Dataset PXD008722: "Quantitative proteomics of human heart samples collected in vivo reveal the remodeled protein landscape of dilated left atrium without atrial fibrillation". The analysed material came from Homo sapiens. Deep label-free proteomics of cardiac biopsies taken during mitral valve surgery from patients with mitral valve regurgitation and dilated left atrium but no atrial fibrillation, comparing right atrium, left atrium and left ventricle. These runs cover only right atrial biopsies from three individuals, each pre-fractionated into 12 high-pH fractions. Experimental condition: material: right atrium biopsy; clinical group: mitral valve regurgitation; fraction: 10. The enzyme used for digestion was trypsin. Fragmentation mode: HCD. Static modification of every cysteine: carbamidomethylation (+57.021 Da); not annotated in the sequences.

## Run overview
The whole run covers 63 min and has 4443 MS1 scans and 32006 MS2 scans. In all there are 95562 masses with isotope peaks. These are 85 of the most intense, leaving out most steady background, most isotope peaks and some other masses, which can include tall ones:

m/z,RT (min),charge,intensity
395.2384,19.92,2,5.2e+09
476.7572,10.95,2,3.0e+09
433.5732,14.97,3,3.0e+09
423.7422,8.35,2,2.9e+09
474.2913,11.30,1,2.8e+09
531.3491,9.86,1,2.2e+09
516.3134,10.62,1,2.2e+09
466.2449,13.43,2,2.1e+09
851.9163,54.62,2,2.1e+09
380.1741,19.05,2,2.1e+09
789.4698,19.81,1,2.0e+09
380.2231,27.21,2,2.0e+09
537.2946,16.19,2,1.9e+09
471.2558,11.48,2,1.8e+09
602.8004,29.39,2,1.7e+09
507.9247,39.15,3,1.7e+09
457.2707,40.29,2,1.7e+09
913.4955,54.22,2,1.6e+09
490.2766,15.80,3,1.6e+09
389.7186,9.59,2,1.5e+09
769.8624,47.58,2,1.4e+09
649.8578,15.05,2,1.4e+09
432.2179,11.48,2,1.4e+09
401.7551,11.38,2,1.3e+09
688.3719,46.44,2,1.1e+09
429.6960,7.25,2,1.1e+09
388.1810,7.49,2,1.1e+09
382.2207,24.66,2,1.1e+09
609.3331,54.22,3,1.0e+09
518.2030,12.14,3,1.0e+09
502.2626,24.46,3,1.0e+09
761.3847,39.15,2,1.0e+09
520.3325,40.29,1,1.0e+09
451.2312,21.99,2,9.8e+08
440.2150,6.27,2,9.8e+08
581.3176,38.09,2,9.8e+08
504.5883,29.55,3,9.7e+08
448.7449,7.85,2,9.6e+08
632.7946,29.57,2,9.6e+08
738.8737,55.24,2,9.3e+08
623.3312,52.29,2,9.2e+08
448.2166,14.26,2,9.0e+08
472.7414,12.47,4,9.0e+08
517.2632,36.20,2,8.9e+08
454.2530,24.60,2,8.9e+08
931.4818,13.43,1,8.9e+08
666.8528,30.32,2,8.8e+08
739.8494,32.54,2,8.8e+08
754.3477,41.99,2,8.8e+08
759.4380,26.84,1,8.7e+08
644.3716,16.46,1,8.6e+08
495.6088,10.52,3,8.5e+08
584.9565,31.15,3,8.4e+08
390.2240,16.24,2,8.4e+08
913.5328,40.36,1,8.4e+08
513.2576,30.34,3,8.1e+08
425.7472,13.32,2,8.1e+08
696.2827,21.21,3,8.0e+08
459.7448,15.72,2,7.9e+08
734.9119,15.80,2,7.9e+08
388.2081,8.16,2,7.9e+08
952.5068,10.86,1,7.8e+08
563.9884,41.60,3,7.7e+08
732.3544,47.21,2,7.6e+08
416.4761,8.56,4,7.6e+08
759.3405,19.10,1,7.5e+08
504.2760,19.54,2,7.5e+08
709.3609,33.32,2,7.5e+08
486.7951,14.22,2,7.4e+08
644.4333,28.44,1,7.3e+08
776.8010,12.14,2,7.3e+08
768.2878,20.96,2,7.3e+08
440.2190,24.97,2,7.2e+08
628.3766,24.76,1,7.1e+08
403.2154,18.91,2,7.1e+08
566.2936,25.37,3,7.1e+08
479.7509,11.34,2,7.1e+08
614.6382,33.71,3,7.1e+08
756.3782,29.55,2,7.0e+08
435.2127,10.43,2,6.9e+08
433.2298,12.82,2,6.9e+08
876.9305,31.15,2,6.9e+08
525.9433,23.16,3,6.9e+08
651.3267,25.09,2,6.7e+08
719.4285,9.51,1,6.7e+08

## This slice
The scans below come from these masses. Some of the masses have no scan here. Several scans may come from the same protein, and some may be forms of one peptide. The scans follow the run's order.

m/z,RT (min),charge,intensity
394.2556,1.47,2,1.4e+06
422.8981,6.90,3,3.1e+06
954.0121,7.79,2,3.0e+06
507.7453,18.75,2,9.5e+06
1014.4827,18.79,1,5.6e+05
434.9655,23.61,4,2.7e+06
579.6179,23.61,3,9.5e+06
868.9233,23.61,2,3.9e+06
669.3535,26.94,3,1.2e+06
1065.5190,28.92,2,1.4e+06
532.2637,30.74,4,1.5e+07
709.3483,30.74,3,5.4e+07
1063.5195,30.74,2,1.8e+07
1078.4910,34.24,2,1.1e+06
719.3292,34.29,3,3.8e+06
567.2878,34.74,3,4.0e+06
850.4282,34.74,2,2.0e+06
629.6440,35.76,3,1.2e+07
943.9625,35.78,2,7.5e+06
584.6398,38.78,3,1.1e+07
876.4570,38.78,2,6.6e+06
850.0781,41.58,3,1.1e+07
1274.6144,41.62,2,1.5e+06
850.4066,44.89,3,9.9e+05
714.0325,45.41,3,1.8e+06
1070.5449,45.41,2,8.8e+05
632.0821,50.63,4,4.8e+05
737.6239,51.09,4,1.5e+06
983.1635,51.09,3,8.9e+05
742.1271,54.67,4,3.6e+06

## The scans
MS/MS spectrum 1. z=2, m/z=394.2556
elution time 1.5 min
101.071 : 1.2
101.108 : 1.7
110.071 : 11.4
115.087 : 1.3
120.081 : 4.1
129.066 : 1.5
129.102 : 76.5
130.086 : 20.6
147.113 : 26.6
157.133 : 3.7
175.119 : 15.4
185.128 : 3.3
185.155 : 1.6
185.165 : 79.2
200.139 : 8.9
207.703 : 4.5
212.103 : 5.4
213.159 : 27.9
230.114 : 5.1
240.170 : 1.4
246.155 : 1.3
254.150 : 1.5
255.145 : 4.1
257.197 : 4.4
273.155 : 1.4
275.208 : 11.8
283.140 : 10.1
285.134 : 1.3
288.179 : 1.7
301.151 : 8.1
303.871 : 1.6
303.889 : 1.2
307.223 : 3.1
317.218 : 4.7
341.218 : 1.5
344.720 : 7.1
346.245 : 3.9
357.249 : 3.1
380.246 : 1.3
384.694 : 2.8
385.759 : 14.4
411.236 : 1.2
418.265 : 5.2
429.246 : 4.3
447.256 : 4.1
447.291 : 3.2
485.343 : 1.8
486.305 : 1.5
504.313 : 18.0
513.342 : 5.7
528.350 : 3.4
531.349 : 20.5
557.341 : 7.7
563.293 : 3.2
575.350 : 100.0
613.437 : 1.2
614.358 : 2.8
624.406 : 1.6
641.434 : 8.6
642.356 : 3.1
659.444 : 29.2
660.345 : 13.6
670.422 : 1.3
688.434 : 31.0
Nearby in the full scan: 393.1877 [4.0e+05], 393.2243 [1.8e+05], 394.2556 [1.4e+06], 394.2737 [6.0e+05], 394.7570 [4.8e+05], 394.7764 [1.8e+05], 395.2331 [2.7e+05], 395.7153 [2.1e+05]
ID: VLAGTAKK
Estimated probability: 0.99
Protein: Mitochondrial inner membrane m-AAA protease component paraplegin (SPG7, Q9UQ90)
Interpreted peaks:
575.350 y6
185.165 a2
129.102 y1-18
688.434 y7
213.159 b2
147.113 y1
130.086 y1-17
504.313 y5
275.208 y2
200.139 int. AK
301.151 int. AGTA
557.341 y6-18
344.720 y7^2+
212.103 int. AGT-18
230.114 int. AGT
257.197 y2-18
346.245 y3
157.133 int. LA-28
185.128 int. LA
447.291 y4
288.179 y6^2+
101.108 imm K
129.066 int. AG
341.218 b4
486.305 y5-18
670.422 y7-18
101.071 int. AG-28

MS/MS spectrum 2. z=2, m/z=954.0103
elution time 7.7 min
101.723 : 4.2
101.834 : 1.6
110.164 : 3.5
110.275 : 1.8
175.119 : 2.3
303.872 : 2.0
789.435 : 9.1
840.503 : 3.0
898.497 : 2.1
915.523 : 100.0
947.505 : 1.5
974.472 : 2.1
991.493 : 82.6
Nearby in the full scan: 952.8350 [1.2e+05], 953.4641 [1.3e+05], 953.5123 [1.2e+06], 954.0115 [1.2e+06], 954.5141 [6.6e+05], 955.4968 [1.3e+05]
ID: not identified

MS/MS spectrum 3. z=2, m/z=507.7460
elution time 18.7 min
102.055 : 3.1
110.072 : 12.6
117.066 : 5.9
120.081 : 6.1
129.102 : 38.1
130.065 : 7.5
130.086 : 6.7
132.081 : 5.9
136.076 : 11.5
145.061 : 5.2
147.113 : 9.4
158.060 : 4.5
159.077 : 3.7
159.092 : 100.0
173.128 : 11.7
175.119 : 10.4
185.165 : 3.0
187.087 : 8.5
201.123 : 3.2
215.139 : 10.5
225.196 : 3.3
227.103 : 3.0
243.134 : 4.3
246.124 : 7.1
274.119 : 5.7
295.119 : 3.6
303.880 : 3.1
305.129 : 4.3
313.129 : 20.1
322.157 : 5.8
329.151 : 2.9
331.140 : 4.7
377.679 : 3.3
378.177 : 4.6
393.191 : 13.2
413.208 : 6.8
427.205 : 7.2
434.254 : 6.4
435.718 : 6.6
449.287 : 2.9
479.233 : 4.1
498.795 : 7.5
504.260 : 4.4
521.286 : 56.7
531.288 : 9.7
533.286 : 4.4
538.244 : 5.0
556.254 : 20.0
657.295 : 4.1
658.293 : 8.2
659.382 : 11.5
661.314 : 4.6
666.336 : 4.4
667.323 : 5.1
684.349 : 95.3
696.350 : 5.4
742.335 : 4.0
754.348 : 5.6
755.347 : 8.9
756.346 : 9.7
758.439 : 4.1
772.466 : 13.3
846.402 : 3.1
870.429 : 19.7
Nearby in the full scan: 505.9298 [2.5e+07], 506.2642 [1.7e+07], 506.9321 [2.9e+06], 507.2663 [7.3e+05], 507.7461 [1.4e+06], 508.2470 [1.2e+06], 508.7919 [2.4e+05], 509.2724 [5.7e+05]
ID: GSWYSMRK
Estimated probability: 0.99
Protein: Fibrinogen beta chain (FGB, P02675)
Interpreted peaks:
159.092 imm W
684.349 y5
521.286 y4
129.102 y1-18
313.129 b3-18
870.429 y6
136.076 imm Y
147.113 y1
427.205 y6-17^2+
246.124 int. SW-28
130.086 y1-17
435.718 y6^2+
434.254 y3
117.066 a2
274.119 int. SW
145.061 b2
667.323 y5-17
538.244 int. YSMR
331.140 b3
504.260 y4-17
666.336 y5-18
479.233 y7^2+

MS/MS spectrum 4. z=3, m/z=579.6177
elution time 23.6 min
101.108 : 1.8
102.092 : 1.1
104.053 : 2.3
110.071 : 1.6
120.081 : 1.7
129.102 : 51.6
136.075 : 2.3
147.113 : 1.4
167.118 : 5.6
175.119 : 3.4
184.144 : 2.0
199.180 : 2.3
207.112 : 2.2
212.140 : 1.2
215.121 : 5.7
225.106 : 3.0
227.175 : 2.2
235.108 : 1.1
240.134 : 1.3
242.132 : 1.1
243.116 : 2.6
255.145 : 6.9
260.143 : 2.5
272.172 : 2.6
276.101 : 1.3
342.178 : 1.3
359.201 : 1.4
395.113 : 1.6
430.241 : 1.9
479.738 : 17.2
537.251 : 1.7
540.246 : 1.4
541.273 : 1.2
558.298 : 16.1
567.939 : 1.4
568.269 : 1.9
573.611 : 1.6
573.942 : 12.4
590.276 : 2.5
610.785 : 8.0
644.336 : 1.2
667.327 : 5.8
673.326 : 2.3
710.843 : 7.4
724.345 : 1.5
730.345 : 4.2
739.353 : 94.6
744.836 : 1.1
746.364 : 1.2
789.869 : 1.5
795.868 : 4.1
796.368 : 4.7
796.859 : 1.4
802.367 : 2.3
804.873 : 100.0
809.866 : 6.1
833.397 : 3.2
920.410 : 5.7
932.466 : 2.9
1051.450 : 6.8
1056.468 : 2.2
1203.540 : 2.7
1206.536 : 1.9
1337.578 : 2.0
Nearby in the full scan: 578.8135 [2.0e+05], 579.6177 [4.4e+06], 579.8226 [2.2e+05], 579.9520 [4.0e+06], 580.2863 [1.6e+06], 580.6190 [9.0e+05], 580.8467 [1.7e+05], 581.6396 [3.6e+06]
ID: KMGSIFDREDQASPR
Estimated probability: 0.99
Protein: Smoothelin (SMTN, P53814)
Interpreted peaks:
804.873 y14^2+
739.353 y13^2+
479.738 y8^2+
558.298 y5
573.942 precursor-17^3+
610.785 y10^2+
710.843 y12^2+
255.145 y2-17
667.327 y11^2+
796.368 y14-17^2+
730.345 y13-18^2+
795.868 y14-18^2+
175.119 y1
1203.540 y10-17
243.116 b2-17
272.172 y2
260.143 b2
590.276 b10^2+
104.053 imm M
673.326 y6
802.367 y7
1056.468 y9-17
207.112 y4-17^2+
430.241 y4
101.108 a1
120.081 imm F
537.251 y9^2+
573.611 precursor-18^3+
359.201 y3
276.101 int. MGS
342.178 y3-17
541.273 y5-17
242.132 b2-18

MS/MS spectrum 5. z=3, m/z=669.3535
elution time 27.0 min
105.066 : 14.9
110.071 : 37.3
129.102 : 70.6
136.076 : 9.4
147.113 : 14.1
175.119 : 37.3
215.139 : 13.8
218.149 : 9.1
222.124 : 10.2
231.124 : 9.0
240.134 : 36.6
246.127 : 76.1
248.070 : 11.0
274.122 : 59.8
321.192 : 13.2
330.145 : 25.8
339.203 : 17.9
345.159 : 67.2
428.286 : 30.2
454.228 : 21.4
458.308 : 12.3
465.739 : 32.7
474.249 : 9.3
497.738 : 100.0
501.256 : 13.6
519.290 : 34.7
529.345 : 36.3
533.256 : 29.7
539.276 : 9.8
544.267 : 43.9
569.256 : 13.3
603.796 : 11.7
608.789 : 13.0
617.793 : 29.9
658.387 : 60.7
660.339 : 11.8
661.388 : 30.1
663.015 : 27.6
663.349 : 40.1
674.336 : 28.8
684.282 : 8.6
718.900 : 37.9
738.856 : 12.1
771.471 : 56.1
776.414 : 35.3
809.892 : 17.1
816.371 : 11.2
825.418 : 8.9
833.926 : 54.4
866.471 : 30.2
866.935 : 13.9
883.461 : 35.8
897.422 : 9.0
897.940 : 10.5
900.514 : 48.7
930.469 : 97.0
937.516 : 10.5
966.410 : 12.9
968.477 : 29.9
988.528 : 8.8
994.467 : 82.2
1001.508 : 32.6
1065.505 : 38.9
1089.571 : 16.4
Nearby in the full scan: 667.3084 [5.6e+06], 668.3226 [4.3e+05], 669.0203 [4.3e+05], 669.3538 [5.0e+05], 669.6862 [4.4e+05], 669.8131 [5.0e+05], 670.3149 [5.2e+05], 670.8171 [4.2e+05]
ID: unassigned

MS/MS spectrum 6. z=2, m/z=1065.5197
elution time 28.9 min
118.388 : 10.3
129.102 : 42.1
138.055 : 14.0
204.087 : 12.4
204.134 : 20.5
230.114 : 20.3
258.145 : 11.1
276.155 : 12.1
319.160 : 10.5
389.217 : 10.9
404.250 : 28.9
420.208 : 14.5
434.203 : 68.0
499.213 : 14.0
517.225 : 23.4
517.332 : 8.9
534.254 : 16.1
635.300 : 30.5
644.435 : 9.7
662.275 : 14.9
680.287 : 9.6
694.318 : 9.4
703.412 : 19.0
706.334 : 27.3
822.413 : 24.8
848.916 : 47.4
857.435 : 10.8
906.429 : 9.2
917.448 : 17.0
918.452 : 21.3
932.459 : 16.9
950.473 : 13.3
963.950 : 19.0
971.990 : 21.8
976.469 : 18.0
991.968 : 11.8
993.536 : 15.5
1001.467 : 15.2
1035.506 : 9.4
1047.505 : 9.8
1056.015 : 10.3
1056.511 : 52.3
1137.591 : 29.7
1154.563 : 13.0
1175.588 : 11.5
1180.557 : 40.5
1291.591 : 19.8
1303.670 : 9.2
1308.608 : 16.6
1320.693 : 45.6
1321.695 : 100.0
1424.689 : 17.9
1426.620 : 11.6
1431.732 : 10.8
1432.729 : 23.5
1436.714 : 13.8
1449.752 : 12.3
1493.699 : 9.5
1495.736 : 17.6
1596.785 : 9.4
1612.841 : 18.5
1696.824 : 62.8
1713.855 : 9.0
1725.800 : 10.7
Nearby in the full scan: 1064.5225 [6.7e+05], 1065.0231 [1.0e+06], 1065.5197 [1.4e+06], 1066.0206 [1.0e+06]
ID: KW(kyn)DPYKQGFGNVATNTDGK
Estimated probability: 0.90
Protein: Fibrinogen beta chain (FGB, P02675)
Interpreted peaks:
434.203 b3
1696.824 y16
1056.511 precursor-18^2+
848.916 y16^2+
129.102 y1-18
1180.557 y12
635.300 y6
706.334 y7
822.413 b6
517.225 y5-17
204.134 y2
1291.591 y13-17
963.950 b17^2+
976.469 y10
1424.689 b12
1495.736 b13
932.459 b7-18
1308.608 y13
534.254 y5
1001.467 y18^2+
420.208 y4
1436.714 y14
950.473 b7
1154.563 b9
389.217 int. PYK
319.160 y3
694.318 b5
1596.785 b14
906.429 b16^2+

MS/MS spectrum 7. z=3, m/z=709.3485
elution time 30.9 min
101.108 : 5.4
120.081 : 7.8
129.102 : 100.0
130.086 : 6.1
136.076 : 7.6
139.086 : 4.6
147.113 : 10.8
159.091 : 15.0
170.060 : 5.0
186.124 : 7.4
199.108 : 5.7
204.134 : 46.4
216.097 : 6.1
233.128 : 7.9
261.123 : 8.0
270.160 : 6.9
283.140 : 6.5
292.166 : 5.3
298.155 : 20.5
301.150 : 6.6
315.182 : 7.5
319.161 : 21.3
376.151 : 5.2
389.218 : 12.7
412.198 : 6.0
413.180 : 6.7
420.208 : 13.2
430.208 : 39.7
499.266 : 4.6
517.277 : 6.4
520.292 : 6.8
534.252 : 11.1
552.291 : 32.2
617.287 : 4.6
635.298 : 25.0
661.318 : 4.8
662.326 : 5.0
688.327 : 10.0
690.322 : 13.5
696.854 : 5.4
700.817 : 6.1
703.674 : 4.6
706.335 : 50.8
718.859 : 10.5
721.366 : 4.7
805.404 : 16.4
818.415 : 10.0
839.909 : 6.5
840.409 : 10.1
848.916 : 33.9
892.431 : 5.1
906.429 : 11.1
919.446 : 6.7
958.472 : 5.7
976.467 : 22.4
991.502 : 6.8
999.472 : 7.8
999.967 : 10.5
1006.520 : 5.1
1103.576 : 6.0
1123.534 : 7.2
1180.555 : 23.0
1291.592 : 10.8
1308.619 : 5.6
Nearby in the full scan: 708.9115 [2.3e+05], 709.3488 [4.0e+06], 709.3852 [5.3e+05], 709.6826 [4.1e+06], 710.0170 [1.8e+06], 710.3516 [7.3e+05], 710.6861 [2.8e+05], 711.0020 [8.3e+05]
Compared with scan 6, this peptide measures about 4.00 Da lighter. Shared peaks include that scan's y4, y5, y6, y7, y10, y12, y13 and y16^2+. Moved by the same mass, divided by the ion's charge: scan 6's b3 to 430.208, b5 to 690.322, b6 to 818.415, y18^2+ to 999.472.
ID: KWDPYKQGFGNVATNTDGK
Estimated probability: 0.99
Protein: Fibrinogen beta chain (FGB, P02675)
Interpreted peaks:
129.102 y1-18
706.335 y7
204.134 y2
430.208 b3
848.916 y16^2+
635.298 y6
1180.555 y12
976.467 y10
319.161 y3
298.155 b2-17
805.404 y8
159.091 imm W
690.322 b5
420.208 y4
389.218 int. PYK
906.429 y17^2+
534.252 y5
1291.592 y13-17
147.113 y1
718.859 y14^2+
999.967 y18^2+ iso1
840.409 y16-17^2+
688.327 y7-18
818.415 b6
261.123 int. PY
233.128 int. PY-28
120.081 imm F
999.472 y18^2+
136.076 imm Y
315.182 b2
186.124 y2-18
1123.534 y11
413.180 b3-17
919.446 y9
301.150 y3-18
839.909 y16-18^2+
517.277 int. PYKQ
130.086 y1-17
216.097 int. TN
412.198 b3-18
1308.619 y13
101.108 a1
292.166 int. YK
376.151 int. DPY
662.326 a5
661.318 b11^2+
721.366 int. PYKQGF
703.674 precursor-17^3+
617.287 y6-18

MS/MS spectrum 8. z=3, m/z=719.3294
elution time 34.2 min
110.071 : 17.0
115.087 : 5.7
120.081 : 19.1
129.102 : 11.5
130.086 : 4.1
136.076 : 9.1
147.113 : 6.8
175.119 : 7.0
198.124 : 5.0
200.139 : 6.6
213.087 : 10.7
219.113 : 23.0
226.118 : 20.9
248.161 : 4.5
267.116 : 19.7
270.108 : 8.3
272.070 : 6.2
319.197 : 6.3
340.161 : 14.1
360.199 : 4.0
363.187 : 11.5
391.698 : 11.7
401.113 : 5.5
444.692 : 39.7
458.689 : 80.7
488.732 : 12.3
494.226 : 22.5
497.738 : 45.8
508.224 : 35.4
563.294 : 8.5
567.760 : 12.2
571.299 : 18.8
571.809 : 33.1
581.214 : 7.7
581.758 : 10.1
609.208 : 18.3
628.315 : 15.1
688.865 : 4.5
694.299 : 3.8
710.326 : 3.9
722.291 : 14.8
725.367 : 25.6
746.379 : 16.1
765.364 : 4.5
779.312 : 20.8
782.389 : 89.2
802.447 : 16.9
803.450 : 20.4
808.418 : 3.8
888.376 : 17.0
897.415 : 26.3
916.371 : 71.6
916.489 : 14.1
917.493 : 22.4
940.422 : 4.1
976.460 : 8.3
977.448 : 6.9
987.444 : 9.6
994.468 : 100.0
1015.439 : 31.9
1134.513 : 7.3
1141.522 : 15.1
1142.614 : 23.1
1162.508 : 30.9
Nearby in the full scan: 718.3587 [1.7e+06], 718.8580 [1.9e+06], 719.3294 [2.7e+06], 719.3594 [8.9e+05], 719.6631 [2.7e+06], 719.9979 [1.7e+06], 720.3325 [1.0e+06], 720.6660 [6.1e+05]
ID: (pyro)-QCEAHLGHVFPDGPGPNGQR
Estimated probability: 0.99
Protein: Methionine-R-sulfoxide reductase B2, mitochondrial (MSRB2, Q9Y3D2)
Interpreted peaks:
994.468 y10
782.389 y8
458.689 b8^2+
916.371 b8
497.738 y10^2+
508.224 b9^2+
1015.439 b9
1162.508 b10
897.415 y9
725.367 y7
779.312 b7
120.081 imm F
571.299 y5
609.208 b5
888.376 a8
110.071 imm H
628.315 y6
722.291 b6
488.732 y10-18^2+
391.698 y8^2+
363.187 y7^2+
213.087 int. PD
581.758 b10^2+
987.444 a9
976.460 y10-18
270.108 int. PDG
581.214 a5
1134.513 a10
175.119 y1
977.448 y10-17
272.070 b2
401.113 b3
765.364 y8-17
360.199 y3
694.299 a6

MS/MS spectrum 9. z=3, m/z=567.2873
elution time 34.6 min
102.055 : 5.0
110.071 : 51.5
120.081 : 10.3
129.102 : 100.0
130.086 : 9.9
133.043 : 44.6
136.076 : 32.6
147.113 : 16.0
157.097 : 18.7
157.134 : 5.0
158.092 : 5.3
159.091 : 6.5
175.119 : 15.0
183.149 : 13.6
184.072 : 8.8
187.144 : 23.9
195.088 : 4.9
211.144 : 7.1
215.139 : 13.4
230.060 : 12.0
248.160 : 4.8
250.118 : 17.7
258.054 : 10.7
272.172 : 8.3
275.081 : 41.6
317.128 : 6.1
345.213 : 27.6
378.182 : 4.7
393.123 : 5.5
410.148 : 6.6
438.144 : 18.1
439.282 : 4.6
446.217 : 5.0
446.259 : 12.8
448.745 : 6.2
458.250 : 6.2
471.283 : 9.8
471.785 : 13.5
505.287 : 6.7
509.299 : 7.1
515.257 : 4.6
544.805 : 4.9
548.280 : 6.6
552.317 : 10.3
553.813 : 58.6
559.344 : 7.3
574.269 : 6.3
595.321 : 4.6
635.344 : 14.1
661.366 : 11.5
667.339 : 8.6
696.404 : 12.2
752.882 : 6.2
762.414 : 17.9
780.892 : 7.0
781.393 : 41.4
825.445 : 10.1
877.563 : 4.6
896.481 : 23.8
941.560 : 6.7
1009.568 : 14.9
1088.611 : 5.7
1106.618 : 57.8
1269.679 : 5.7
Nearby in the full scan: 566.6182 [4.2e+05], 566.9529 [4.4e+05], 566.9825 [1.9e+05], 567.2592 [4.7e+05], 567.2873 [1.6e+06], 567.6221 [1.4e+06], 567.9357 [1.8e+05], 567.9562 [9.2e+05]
ID: GVCNYPLAEHLTPTK
Estimated probability: 0.99
Protein: Bone morphogenetic protein 10 (BMP10, O95393)
Interpreted peaks:
129.102 a2
553.813 y10^2+
1106.618 y10
110.071 imm H
133.043 imm C(cam)
275.081 int. CN
136.076 imm Y
345.213 y3
187.144 int. LT-28
896.481 y8
157.097 b2
438.144 int. CNY
147.113 y1
1009.568 y9
635.344 y11^2+
183.149 int. PL-28
215.139 int. LT
446.259 y4
696.404 y6
661.366 int. PLAEHL
825.445 y7
130.086 y1-17
559.344 y5
211.144 int. PL
505.287 y9^2+
548.280 y14^3+
448.745 y8^2+
317.128 b3
1269.679 y11
1088.611 y10-18
102.055 imm E
544.805 y10-18^2+
248.160 y2
515.257 y13^3+

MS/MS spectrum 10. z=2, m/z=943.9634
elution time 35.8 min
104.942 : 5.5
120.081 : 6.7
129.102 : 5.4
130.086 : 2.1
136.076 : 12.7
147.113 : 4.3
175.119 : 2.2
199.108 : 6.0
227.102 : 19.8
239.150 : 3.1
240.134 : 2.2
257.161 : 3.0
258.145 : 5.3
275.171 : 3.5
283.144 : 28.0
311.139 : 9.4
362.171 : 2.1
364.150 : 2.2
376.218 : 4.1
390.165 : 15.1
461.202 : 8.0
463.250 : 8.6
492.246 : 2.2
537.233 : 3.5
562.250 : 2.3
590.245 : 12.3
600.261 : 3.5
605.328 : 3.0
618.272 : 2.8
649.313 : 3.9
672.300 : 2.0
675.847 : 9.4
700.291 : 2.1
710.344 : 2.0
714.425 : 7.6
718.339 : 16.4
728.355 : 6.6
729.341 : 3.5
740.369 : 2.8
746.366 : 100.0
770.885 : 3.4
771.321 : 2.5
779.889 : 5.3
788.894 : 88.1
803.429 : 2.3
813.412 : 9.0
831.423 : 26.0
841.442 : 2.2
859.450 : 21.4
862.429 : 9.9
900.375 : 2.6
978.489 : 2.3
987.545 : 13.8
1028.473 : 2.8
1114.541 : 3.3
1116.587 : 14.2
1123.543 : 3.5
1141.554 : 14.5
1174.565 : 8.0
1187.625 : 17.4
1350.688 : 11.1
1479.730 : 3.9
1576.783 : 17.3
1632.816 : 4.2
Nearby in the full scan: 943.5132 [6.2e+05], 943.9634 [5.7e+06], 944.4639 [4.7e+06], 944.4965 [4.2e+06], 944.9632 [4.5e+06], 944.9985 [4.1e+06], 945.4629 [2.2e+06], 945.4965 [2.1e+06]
ID: YFPEYAEKIPGESTQK
Estimated probability: 0.99
Protein: Omega-amidase NIT2 (NIT2, Q9NQR4)
Interpreted peaks:
746.366 y7
788.894 y14^2+
283.144 a2
859.450 y8
227.102 int. PE
1187.625 y11
1576.783 y14
718.339 int. PEYAEK
390.165 int. PEY
1141.554 b9
1116.587 y10
987.545 y9
136.076 imm Y
590.245 int. PEYAE
1350.688 y12
862.429 y15^2+
311.139 b2
675.847 y12^2+
463.250 y4
461.202 int. PEYA
120.081 imm F
728.355 y7-18
199.108 int. PE-28
129.102 y1-18
779.889 y14-18^2+
258.145 y2-17
147.113 y1
376.218 y3
649.313 y6
1479.730 y13
729.341 y7-17
1123.543 b9-18
275.171 y2
600.261 int. PGESTQ
537.233 b4
257.161 y2-18
740.369 y13^2+
1028.473 b8
900.375 b7
841.442 y8-18
492.246 int. YAEK
364.150 int. EYA
700.291 b5
130.086 y1-17
672.300 a5

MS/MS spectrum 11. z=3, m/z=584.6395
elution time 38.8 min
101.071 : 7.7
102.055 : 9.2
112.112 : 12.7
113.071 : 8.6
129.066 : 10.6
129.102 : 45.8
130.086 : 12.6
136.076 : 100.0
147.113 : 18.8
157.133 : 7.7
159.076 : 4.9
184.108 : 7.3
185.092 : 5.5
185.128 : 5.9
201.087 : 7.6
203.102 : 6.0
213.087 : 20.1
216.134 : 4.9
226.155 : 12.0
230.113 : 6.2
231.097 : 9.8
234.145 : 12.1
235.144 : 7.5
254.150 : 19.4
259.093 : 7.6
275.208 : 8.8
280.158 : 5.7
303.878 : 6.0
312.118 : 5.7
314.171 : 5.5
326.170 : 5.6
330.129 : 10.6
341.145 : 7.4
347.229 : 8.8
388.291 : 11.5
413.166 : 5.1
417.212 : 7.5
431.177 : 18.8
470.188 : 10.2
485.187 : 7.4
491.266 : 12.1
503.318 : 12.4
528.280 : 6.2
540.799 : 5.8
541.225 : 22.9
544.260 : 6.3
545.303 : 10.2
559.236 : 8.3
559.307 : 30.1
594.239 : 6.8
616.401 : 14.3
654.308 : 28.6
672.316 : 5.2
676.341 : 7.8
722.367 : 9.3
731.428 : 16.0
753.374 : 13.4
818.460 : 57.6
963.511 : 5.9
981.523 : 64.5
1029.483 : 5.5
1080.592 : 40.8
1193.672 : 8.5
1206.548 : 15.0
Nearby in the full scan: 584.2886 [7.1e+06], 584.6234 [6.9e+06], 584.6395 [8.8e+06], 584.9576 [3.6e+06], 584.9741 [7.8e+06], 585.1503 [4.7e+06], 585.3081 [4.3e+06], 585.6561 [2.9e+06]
ID: AGTEEAIVYSDIDLKK
Estimated probability: 0.99
Protein: Omega-amidase NIT2 (NIT2, Q9NQR4)
Interpreted peaks:
136.076 imm Y
981.523 y8
818.460 y7
129.102 y1-18
1080.592 y9
654.308 b7-18
541.225 b6-18
213.087 int. TE-18
147.113 y1
431.177 int. TEEA
731.428 y6
616.401 y5
753.374 b8-18
130.086 y1-17
503.318 y4
491.266 y8^2+
388.291 y3
129.066 b2
330.129 int. EEA
470.188 b5-18
231.097 int. TE
102.055 imm E
275.208 y2
1193.672 y10
559.236 b6
157.133 int. AI-28
101.071 a2
259.093 int. EE
201.087 int. EA
341.145 b4-18
230.113 b3
203.102 int. TE-28
185.128 int. AI
963.511 y8-18
540.799 y9^2+
312.118 int. EEA-18
314.171 int. EAI
672.316 b7
159.076 int. GT

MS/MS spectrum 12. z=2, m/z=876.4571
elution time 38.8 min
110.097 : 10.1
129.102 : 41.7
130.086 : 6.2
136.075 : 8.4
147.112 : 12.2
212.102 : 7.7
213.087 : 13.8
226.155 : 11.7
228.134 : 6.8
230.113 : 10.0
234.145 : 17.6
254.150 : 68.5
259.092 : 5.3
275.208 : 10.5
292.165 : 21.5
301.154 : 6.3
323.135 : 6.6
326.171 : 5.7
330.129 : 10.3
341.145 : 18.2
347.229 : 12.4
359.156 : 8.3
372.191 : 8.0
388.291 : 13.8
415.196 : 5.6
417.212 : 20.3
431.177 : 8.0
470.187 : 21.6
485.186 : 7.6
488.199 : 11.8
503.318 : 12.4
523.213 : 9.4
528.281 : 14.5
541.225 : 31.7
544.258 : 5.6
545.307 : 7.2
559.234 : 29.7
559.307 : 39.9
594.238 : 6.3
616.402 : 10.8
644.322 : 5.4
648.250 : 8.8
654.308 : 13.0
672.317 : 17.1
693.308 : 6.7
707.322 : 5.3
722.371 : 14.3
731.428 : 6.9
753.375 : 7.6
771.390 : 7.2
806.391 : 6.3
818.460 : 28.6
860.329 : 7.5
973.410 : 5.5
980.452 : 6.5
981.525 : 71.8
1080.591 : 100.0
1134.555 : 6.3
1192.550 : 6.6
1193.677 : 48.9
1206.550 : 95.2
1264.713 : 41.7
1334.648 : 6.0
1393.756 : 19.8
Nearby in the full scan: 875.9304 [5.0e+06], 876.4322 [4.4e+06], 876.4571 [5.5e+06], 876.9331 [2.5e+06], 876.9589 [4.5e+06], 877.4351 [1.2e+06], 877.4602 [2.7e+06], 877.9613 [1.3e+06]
Same neutral mass as scan 11, in a different charge state and at about the same time. The peaks in common include scan 11's y3, y4, y5, y6, y7, y8, y9 and y10.
ID: AGTEEAIVYSDIDLKK
Estimated probability: 0.99
Protein: Omega-amidase NIT2 (NIT2, Q9NQR4)
Interpreted peaks:
1080.591 y9
981.525 y8
1193.677 y10
129.102 y1-18
1264.713 y11
541.225 b6-18
559.234 b6
818.460 y7
470.187 b5-18
1393.756 y12
341.145 b4-18
672.317 b7
388.291 y3
654.308 b7-18
503.318 y4
147.112 y1
488.199 b5
616.402 y5
275.208 y2
330.129 int. EEA
230.113 b3
136.075 imm Y
359.156 b4
431.177 int. TEEA
212.102 b3-18
753.375 b8-18
771.390 b8
731.428 y6
130.086 y1-17
644.322 a7
259.092 int. EE

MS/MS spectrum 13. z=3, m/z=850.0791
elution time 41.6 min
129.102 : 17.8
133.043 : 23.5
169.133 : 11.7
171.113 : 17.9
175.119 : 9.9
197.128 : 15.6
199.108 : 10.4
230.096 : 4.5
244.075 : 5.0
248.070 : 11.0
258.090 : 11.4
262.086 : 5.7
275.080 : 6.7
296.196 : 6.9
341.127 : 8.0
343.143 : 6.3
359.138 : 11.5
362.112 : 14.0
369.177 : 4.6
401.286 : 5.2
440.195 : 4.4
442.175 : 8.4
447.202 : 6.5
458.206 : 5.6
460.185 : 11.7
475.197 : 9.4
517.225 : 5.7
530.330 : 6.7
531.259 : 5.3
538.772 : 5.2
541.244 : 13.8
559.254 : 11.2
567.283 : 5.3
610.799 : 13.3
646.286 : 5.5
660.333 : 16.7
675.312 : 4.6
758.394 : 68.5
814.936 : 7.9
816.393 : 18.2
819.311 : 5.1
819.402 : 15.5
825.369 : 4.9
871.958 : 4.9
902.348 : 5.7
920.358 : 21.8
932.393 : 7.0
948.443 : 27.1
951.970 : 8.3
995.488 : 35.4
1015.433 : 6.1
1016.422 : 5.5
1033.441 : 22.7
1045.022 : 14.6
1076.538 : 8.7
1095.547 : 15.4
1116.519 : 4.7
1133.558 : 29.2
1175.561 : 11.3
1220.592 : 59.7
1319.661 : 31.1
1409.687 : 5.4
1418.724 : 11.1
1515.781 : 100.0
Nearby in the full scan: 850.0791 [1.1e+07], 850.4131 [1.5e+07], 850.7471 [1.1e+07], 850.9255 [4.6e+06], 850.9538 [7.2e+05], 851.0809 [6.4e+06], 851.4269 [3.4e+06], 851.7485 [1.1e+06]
ID: TPCTVSCNIPVVSGKECEEIIR
Estimated probability: 0.99
Protein: Fibrinogen beta chain (FGB, P02675)
Interpreted peaks:
1515.781 y13
758.394 y13^2+
1220.592 y10
995.488 y17^2+
1319.661 y11
1133.558 y9
948.443 y7
133.043 imm C(cam)
1033.441 b9
920.358 b8
816.393 y21^3+
171.113 a2
660.333 y11^2+
197.128 int. PV
819.402 y6
1095.547 y19^2+
1045.022 y18^2+
362.112 int. SCN
541.244 b5-18
610.799 y10^2+
460.185 b4
169.133 int. PV-28
359.138 b3
258.090 int. PC
1175.561 y20^2+
559.254 b5
1418.724 y12
248.070 int. SC
199.108 b2
175.119 y1
475.197 int. SCNI
1076.538 y8
442.175 b4-18
951.970 y16^2+
341.127 b3-18
814.936 y14^2+
296.196 int. PVV
275.080 int. CN
530.330 y4
1015.433 b9-18
262.086 int. CT
902.348 b8-18
458.206 int. PCTV
1016.422 b9-17
646.286 b6
567.283 y9^2+
531.259 a5
401.286 y3
538.772 y8^2+
244.075 int. CT-18
871.958 y15^2+
230.096 int. PC-28

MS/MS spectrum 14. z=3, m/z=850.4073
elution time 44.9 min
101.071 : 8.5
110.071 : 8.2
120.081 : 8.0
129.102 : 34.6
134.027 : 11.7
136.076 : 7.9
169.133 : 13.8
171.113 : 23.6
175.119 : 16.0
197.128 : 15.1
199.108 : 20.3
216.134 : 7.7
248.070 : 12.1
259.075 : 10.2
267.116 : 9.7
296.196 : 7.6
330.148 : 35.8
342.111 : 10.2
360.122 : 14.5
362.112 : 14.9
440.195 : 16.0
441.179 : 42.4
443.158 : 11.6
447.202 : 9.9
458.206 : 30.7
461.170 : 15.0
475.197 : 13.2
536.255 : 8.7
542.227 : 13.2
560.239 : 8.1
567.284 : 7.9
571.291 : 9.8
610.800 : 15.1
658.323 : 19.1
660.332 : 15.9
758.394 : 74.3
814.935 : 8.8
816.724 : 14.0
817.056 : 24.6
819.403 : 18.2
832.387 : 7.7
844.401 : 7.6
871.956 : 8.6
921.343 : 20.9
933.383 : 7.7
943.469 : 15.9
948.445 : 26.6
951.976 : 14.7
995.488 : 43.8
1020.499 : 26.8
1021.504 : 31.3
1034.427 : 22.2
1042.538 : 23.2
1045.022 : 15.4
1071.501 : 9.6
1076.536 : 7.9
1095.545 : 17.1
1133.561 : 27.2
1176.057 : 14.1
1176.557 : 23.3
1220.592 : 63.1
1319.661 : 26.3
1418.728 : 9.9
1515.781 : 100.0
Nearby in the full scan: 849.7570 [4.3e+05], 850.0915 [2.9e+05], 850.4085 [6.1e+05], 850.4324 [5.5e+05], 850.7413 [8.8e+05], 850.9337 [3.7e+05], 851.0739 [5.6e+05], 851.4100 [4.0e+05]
ID: unidentified

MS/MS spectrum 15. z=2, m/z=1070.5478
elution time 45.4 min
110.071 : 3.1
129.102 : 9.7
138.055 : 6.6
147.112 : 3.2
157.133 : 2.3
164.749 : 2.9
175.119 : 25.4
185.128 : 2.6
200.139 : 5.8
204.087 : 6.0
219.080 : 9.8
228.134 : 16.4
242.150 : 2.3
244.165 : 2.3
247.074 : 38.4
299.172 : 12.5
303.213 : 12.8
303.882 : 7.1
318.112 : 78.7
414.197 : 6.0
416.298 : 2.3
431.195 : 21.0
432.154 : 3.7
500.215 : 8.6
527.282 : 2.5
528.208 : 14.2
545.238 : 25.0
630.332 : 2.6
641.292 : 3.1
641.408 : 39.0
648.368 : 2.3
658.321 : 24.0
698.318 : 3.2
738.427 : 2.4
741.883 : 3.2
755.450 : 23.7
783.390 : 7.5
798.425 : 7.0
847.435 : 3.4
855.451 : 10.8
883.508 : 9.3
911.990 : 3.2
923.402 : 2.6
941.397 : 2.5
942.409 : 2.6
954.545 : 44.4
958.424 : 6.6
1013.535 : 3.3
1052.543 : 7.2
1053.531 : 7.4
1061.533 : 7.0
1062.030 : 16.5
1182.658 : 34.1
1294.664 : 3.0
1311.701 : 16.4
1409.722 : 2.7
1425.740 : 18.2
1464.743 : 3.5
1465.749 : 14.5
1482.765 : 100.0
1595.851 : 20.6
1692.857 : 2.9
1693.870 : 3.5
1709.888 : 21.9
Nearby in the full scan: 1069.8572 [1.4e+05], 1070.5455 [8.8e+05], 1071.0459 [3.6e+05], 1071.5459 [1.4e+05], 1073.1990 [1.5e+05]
ID: DMALNIGNEIDAQNPQIKR
Estimated probability: 0.99
Protein: Synaptosomal-associated protein 23 (SNAP23, O00161)
Interpreted peaks:
1482.765 y13
318.112 b3
954.545 y8
641.408 y5
247.074 b2
1182.658 y10
175.119 y1
545.238 b5
658.321 b6
755.450 y6
1709.888 y15
431.195 b4
1595.851 y14
1425.740 y12
1062.030 precursor-17^2+
228.134 int. LN
1311.701 y11
1465.749 y13-17
528.208 b5-17
303.213 y2
299.172 int. ALN
855.451 y15^2+
219.080 a2
883.508 y7
1052.543 y9-17
1061.533 precursor-18^2+
798.425 y14^2+
958.424 b9
414.197 int. IGNE
200.139 int. LN-28
1693.870 y15-17 iso1
1464.743 y13-18
741.883 y13^2+
911.990 y16^2+
698.318 b7-17
641.292 b6-17
1294.664 y11-17
1692.857 y15-17
630.332 a6
185.128 int. AL
941.397 b9-17
738.427 y6-17
416.298 y3
157.133 int. AL-28
242.150 int. QI

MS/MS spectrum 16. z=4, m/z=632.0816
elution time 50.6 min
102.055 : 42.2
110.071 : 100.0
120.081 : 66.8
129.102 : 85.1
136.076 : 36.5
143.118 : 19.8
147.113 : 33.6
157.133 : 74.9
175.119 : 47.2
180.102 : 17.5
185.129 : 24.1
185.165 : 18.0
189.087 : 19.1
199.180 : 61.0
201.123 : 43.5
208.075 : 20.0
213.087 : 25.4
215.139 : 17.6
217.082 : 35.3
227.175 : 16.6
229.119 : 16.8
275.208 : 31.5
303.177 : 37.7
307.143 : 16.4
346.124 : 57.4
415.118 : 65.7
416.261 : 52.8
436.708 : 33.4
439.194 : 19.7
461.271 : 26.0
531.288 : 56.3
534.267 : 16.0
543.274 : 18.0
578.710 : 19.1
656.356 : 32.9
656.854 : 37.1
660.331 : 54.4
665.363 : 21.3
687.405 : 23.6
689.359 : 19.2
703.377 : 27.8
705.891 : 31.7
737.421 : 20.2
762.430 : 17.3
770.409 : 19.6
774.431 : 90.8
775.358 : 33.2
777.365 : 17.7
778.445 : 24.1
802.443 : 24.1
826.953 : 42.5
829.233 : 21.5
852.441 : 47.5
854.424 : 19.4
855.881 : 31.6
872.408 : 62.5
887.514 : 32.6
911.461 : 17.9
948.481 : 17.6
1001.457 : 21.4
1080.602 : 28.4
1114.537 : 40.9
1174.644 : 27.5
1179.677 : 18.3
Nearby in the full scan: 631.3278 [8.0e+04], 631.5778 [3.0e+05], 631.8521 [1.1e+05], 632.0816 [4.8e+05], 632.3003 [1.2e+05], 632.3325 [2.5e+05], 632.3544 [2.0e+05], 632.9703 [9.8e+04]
ID: LLTAHELPLDAHVLEPDEDLQR picked at isotope +1
Estimated probability: 0.90
Interpreted peaks:
110.071 imm H
872.408 y7
199.180 a2
531.288 y4
660.331 y5
416.261 y3
175.119 y1
826.953 b15^2+
102.055 imm E
1114.537 y9
303.177 y2
656.854 b12^2+ iso1
436.708 y7^2+
775.358 y6
656.356 b12^2+
705.891 b13^2+
1174.644 b11
778.445 b7
1001.457 y8
665.363 b6
439.194 int. TAHE
762.430 b14^2+
227.175 b2
534.267 int. PLDAH

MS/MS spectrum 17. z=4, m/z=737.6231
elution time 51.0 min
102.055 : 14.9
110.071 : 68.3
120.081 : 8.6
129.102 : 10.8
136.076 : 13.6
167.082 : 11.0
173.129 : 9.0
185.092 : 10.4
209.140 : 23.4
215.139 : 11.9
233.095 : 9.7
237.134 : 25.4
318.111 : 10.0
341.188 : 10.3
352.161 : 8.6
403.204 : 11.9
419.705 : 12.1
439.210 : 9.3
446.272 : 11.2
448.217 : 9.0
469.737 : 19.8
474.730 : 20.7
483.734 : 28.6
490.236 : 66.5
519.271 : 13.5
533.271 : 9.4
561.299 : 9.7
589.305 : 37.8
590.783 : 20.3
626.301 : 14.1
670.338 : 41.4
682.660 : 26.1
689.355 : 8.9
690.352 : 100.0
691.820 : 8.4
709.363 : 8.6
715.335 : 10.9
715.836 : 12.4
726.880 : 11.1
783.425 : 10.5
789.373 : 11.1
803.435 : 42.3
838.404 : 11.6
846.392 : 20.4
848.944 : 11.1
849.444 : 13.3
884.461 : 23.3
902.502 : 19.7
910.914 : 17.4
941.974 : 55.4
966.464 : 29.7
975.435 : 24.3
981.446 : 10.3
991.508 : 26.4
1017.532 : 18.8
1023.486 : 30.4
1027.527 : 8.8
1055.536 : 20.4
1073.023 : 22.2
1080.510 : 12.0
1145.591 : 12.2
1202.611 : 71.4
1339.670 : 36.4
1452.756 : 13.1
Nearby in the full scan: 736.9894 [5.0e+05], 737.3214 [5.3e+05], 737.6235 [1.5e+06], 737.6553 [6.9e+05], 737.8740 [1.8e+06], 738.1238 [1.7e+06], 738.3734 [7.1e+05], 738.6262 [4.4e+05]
ID: HVDKGTAEGAVDAMLLHGQDVITVSNGGR
Estimated probability: 0.99
Protein: ER membrane protein complex subunit 1 (EMC1, Q8N766)
Interpreted peaks:
690.352 y7
1202.611 y12
110.071 imm H
490.236 y5
941.974 y18^2+
803.435 y8
670.338 y13^2+
589.305 y6
1339.670 y13
1023.486 b20^2+
966.464 b10
483.734 b10^2+
991.508 y19^2+
682.660 b20^3+
237.134 b2
209.140 a2
884.461 y17^2+
1073.023 b21^2+
474.730 b10-18^2+
1055.536 y21^2+
590.783 b12^2+
902.502 y9
1017.532 y10
102.055 imm E
626.301 b13^2+
519.271 b5-18
849.444 y16^2+ iso1
1452.756 y14
1145.591 y11
419.705 b8^2+
215.139 int. IT
403.204 y4
838.404 b8
726.880 y14^2+
848.944 y16^2+
783.425 y15^2+
318.111 int. DAM
533.271 b11^2+
439.210 b9-18^2+
448.217 b9^2+
709.363 b7
352.161 b3
691.820 b14^2+

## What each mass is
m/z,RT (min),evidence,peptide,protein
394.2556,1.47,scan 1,VLAGTAKK,SPG7
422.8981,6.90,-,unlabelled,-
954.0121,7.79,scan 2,unlabelled,-
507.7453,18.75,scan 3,GSWYSMRK,FGB
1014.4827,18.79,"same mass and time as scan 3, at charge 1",GSWYSMRK,FGB
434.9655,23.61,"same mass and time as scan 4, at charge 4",KMGSIFDREDQASPR,SMTN
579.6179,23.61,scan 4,KMGSIFDREDQASPR,SMTN
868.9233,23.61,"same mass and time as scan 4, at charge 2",KMGSIFDREDQASPR,SMTN
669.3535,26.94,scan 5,unlabelled,-
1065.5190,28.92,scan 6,KW(kyn)DPYKQGFGNVATNTDGK,FGB
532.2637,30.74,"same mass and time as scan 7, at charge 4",KWDPYKQGFGNVATNTDGK,FGB
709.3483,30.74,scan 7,KWDPYKQGFGNVATNTDGK,FGB
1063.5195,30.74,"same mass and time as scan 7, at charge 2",KWDPYKQGFGNVATNTDGK,FGB
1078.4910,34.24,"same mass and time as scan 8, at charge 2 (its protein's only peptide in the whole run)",(pyro)-QCEAHLGHVFPDGPGPNGQR,MSRB2 (rests on one peptide)
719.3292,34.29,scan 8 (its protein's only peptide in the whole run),(pyro)-QCEAHLGHVFPDGPGPNGQR,MSRB2 (rests on one peptide)
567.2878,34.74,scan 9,GVCNYPLAEHLTPTK,BMP10
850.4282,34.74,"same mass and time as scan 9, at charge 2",GVCNYPLAEHLTPTK,BMP10
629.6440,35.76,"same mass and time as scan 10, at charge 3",YFPEYAEKIPGESTQK,NIT2
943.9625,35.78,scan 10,YFPEYAEKIPGESTQK,NIT2
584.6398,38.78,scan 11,AGTEEAIVYSDIDLKK,NIT2
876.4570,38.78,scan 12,AGTEEAIVYSDIDLKK,NIT2
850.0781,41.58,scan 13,TPCTVSCNIPVVSGKECEEIIR,FGB
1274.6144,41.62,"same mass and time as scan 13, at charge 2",TPCTVSCNIPVVSGKECEEIIR,FGB
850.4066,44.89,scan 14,unlabelled,-
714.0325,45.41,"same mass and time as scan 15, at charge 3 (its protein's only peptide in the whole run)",DMALNIGNEIDAQNPQIKR,SNAP23 (rests on one peptide)
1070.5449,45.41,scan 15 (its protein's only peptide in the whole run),DMALNIGNEIDAQNPQIKR,SNAP23 (rests on one peptide)
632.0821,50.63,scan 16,LLTAHELPLDAHVLEPDEDLQR picked at isotope +1,-
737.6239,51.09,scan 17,HVDKGTAEGAVDAMLLHGQDVITVSNGGR,EMC1
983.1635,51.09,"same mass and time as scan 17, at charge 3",HVDKGTAEGAVDAMLLHGQDVITVSNGGR,EMC1
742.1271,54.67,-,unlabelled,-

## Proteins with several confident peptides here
- Scans 3, 6, 7 and 13: 3 peptides of Fibrinogen beta chain (FGB, P02675). These scans cover residues 225-246, 295-313 and 472-479 of its 491 residues.
- Scans 10, 11 and 12: 2 peptides of Omega-amidase NIT2 (NIT2, Q9NQR4). These scans cover residues 53-68 and 235-250 of its 276 residues.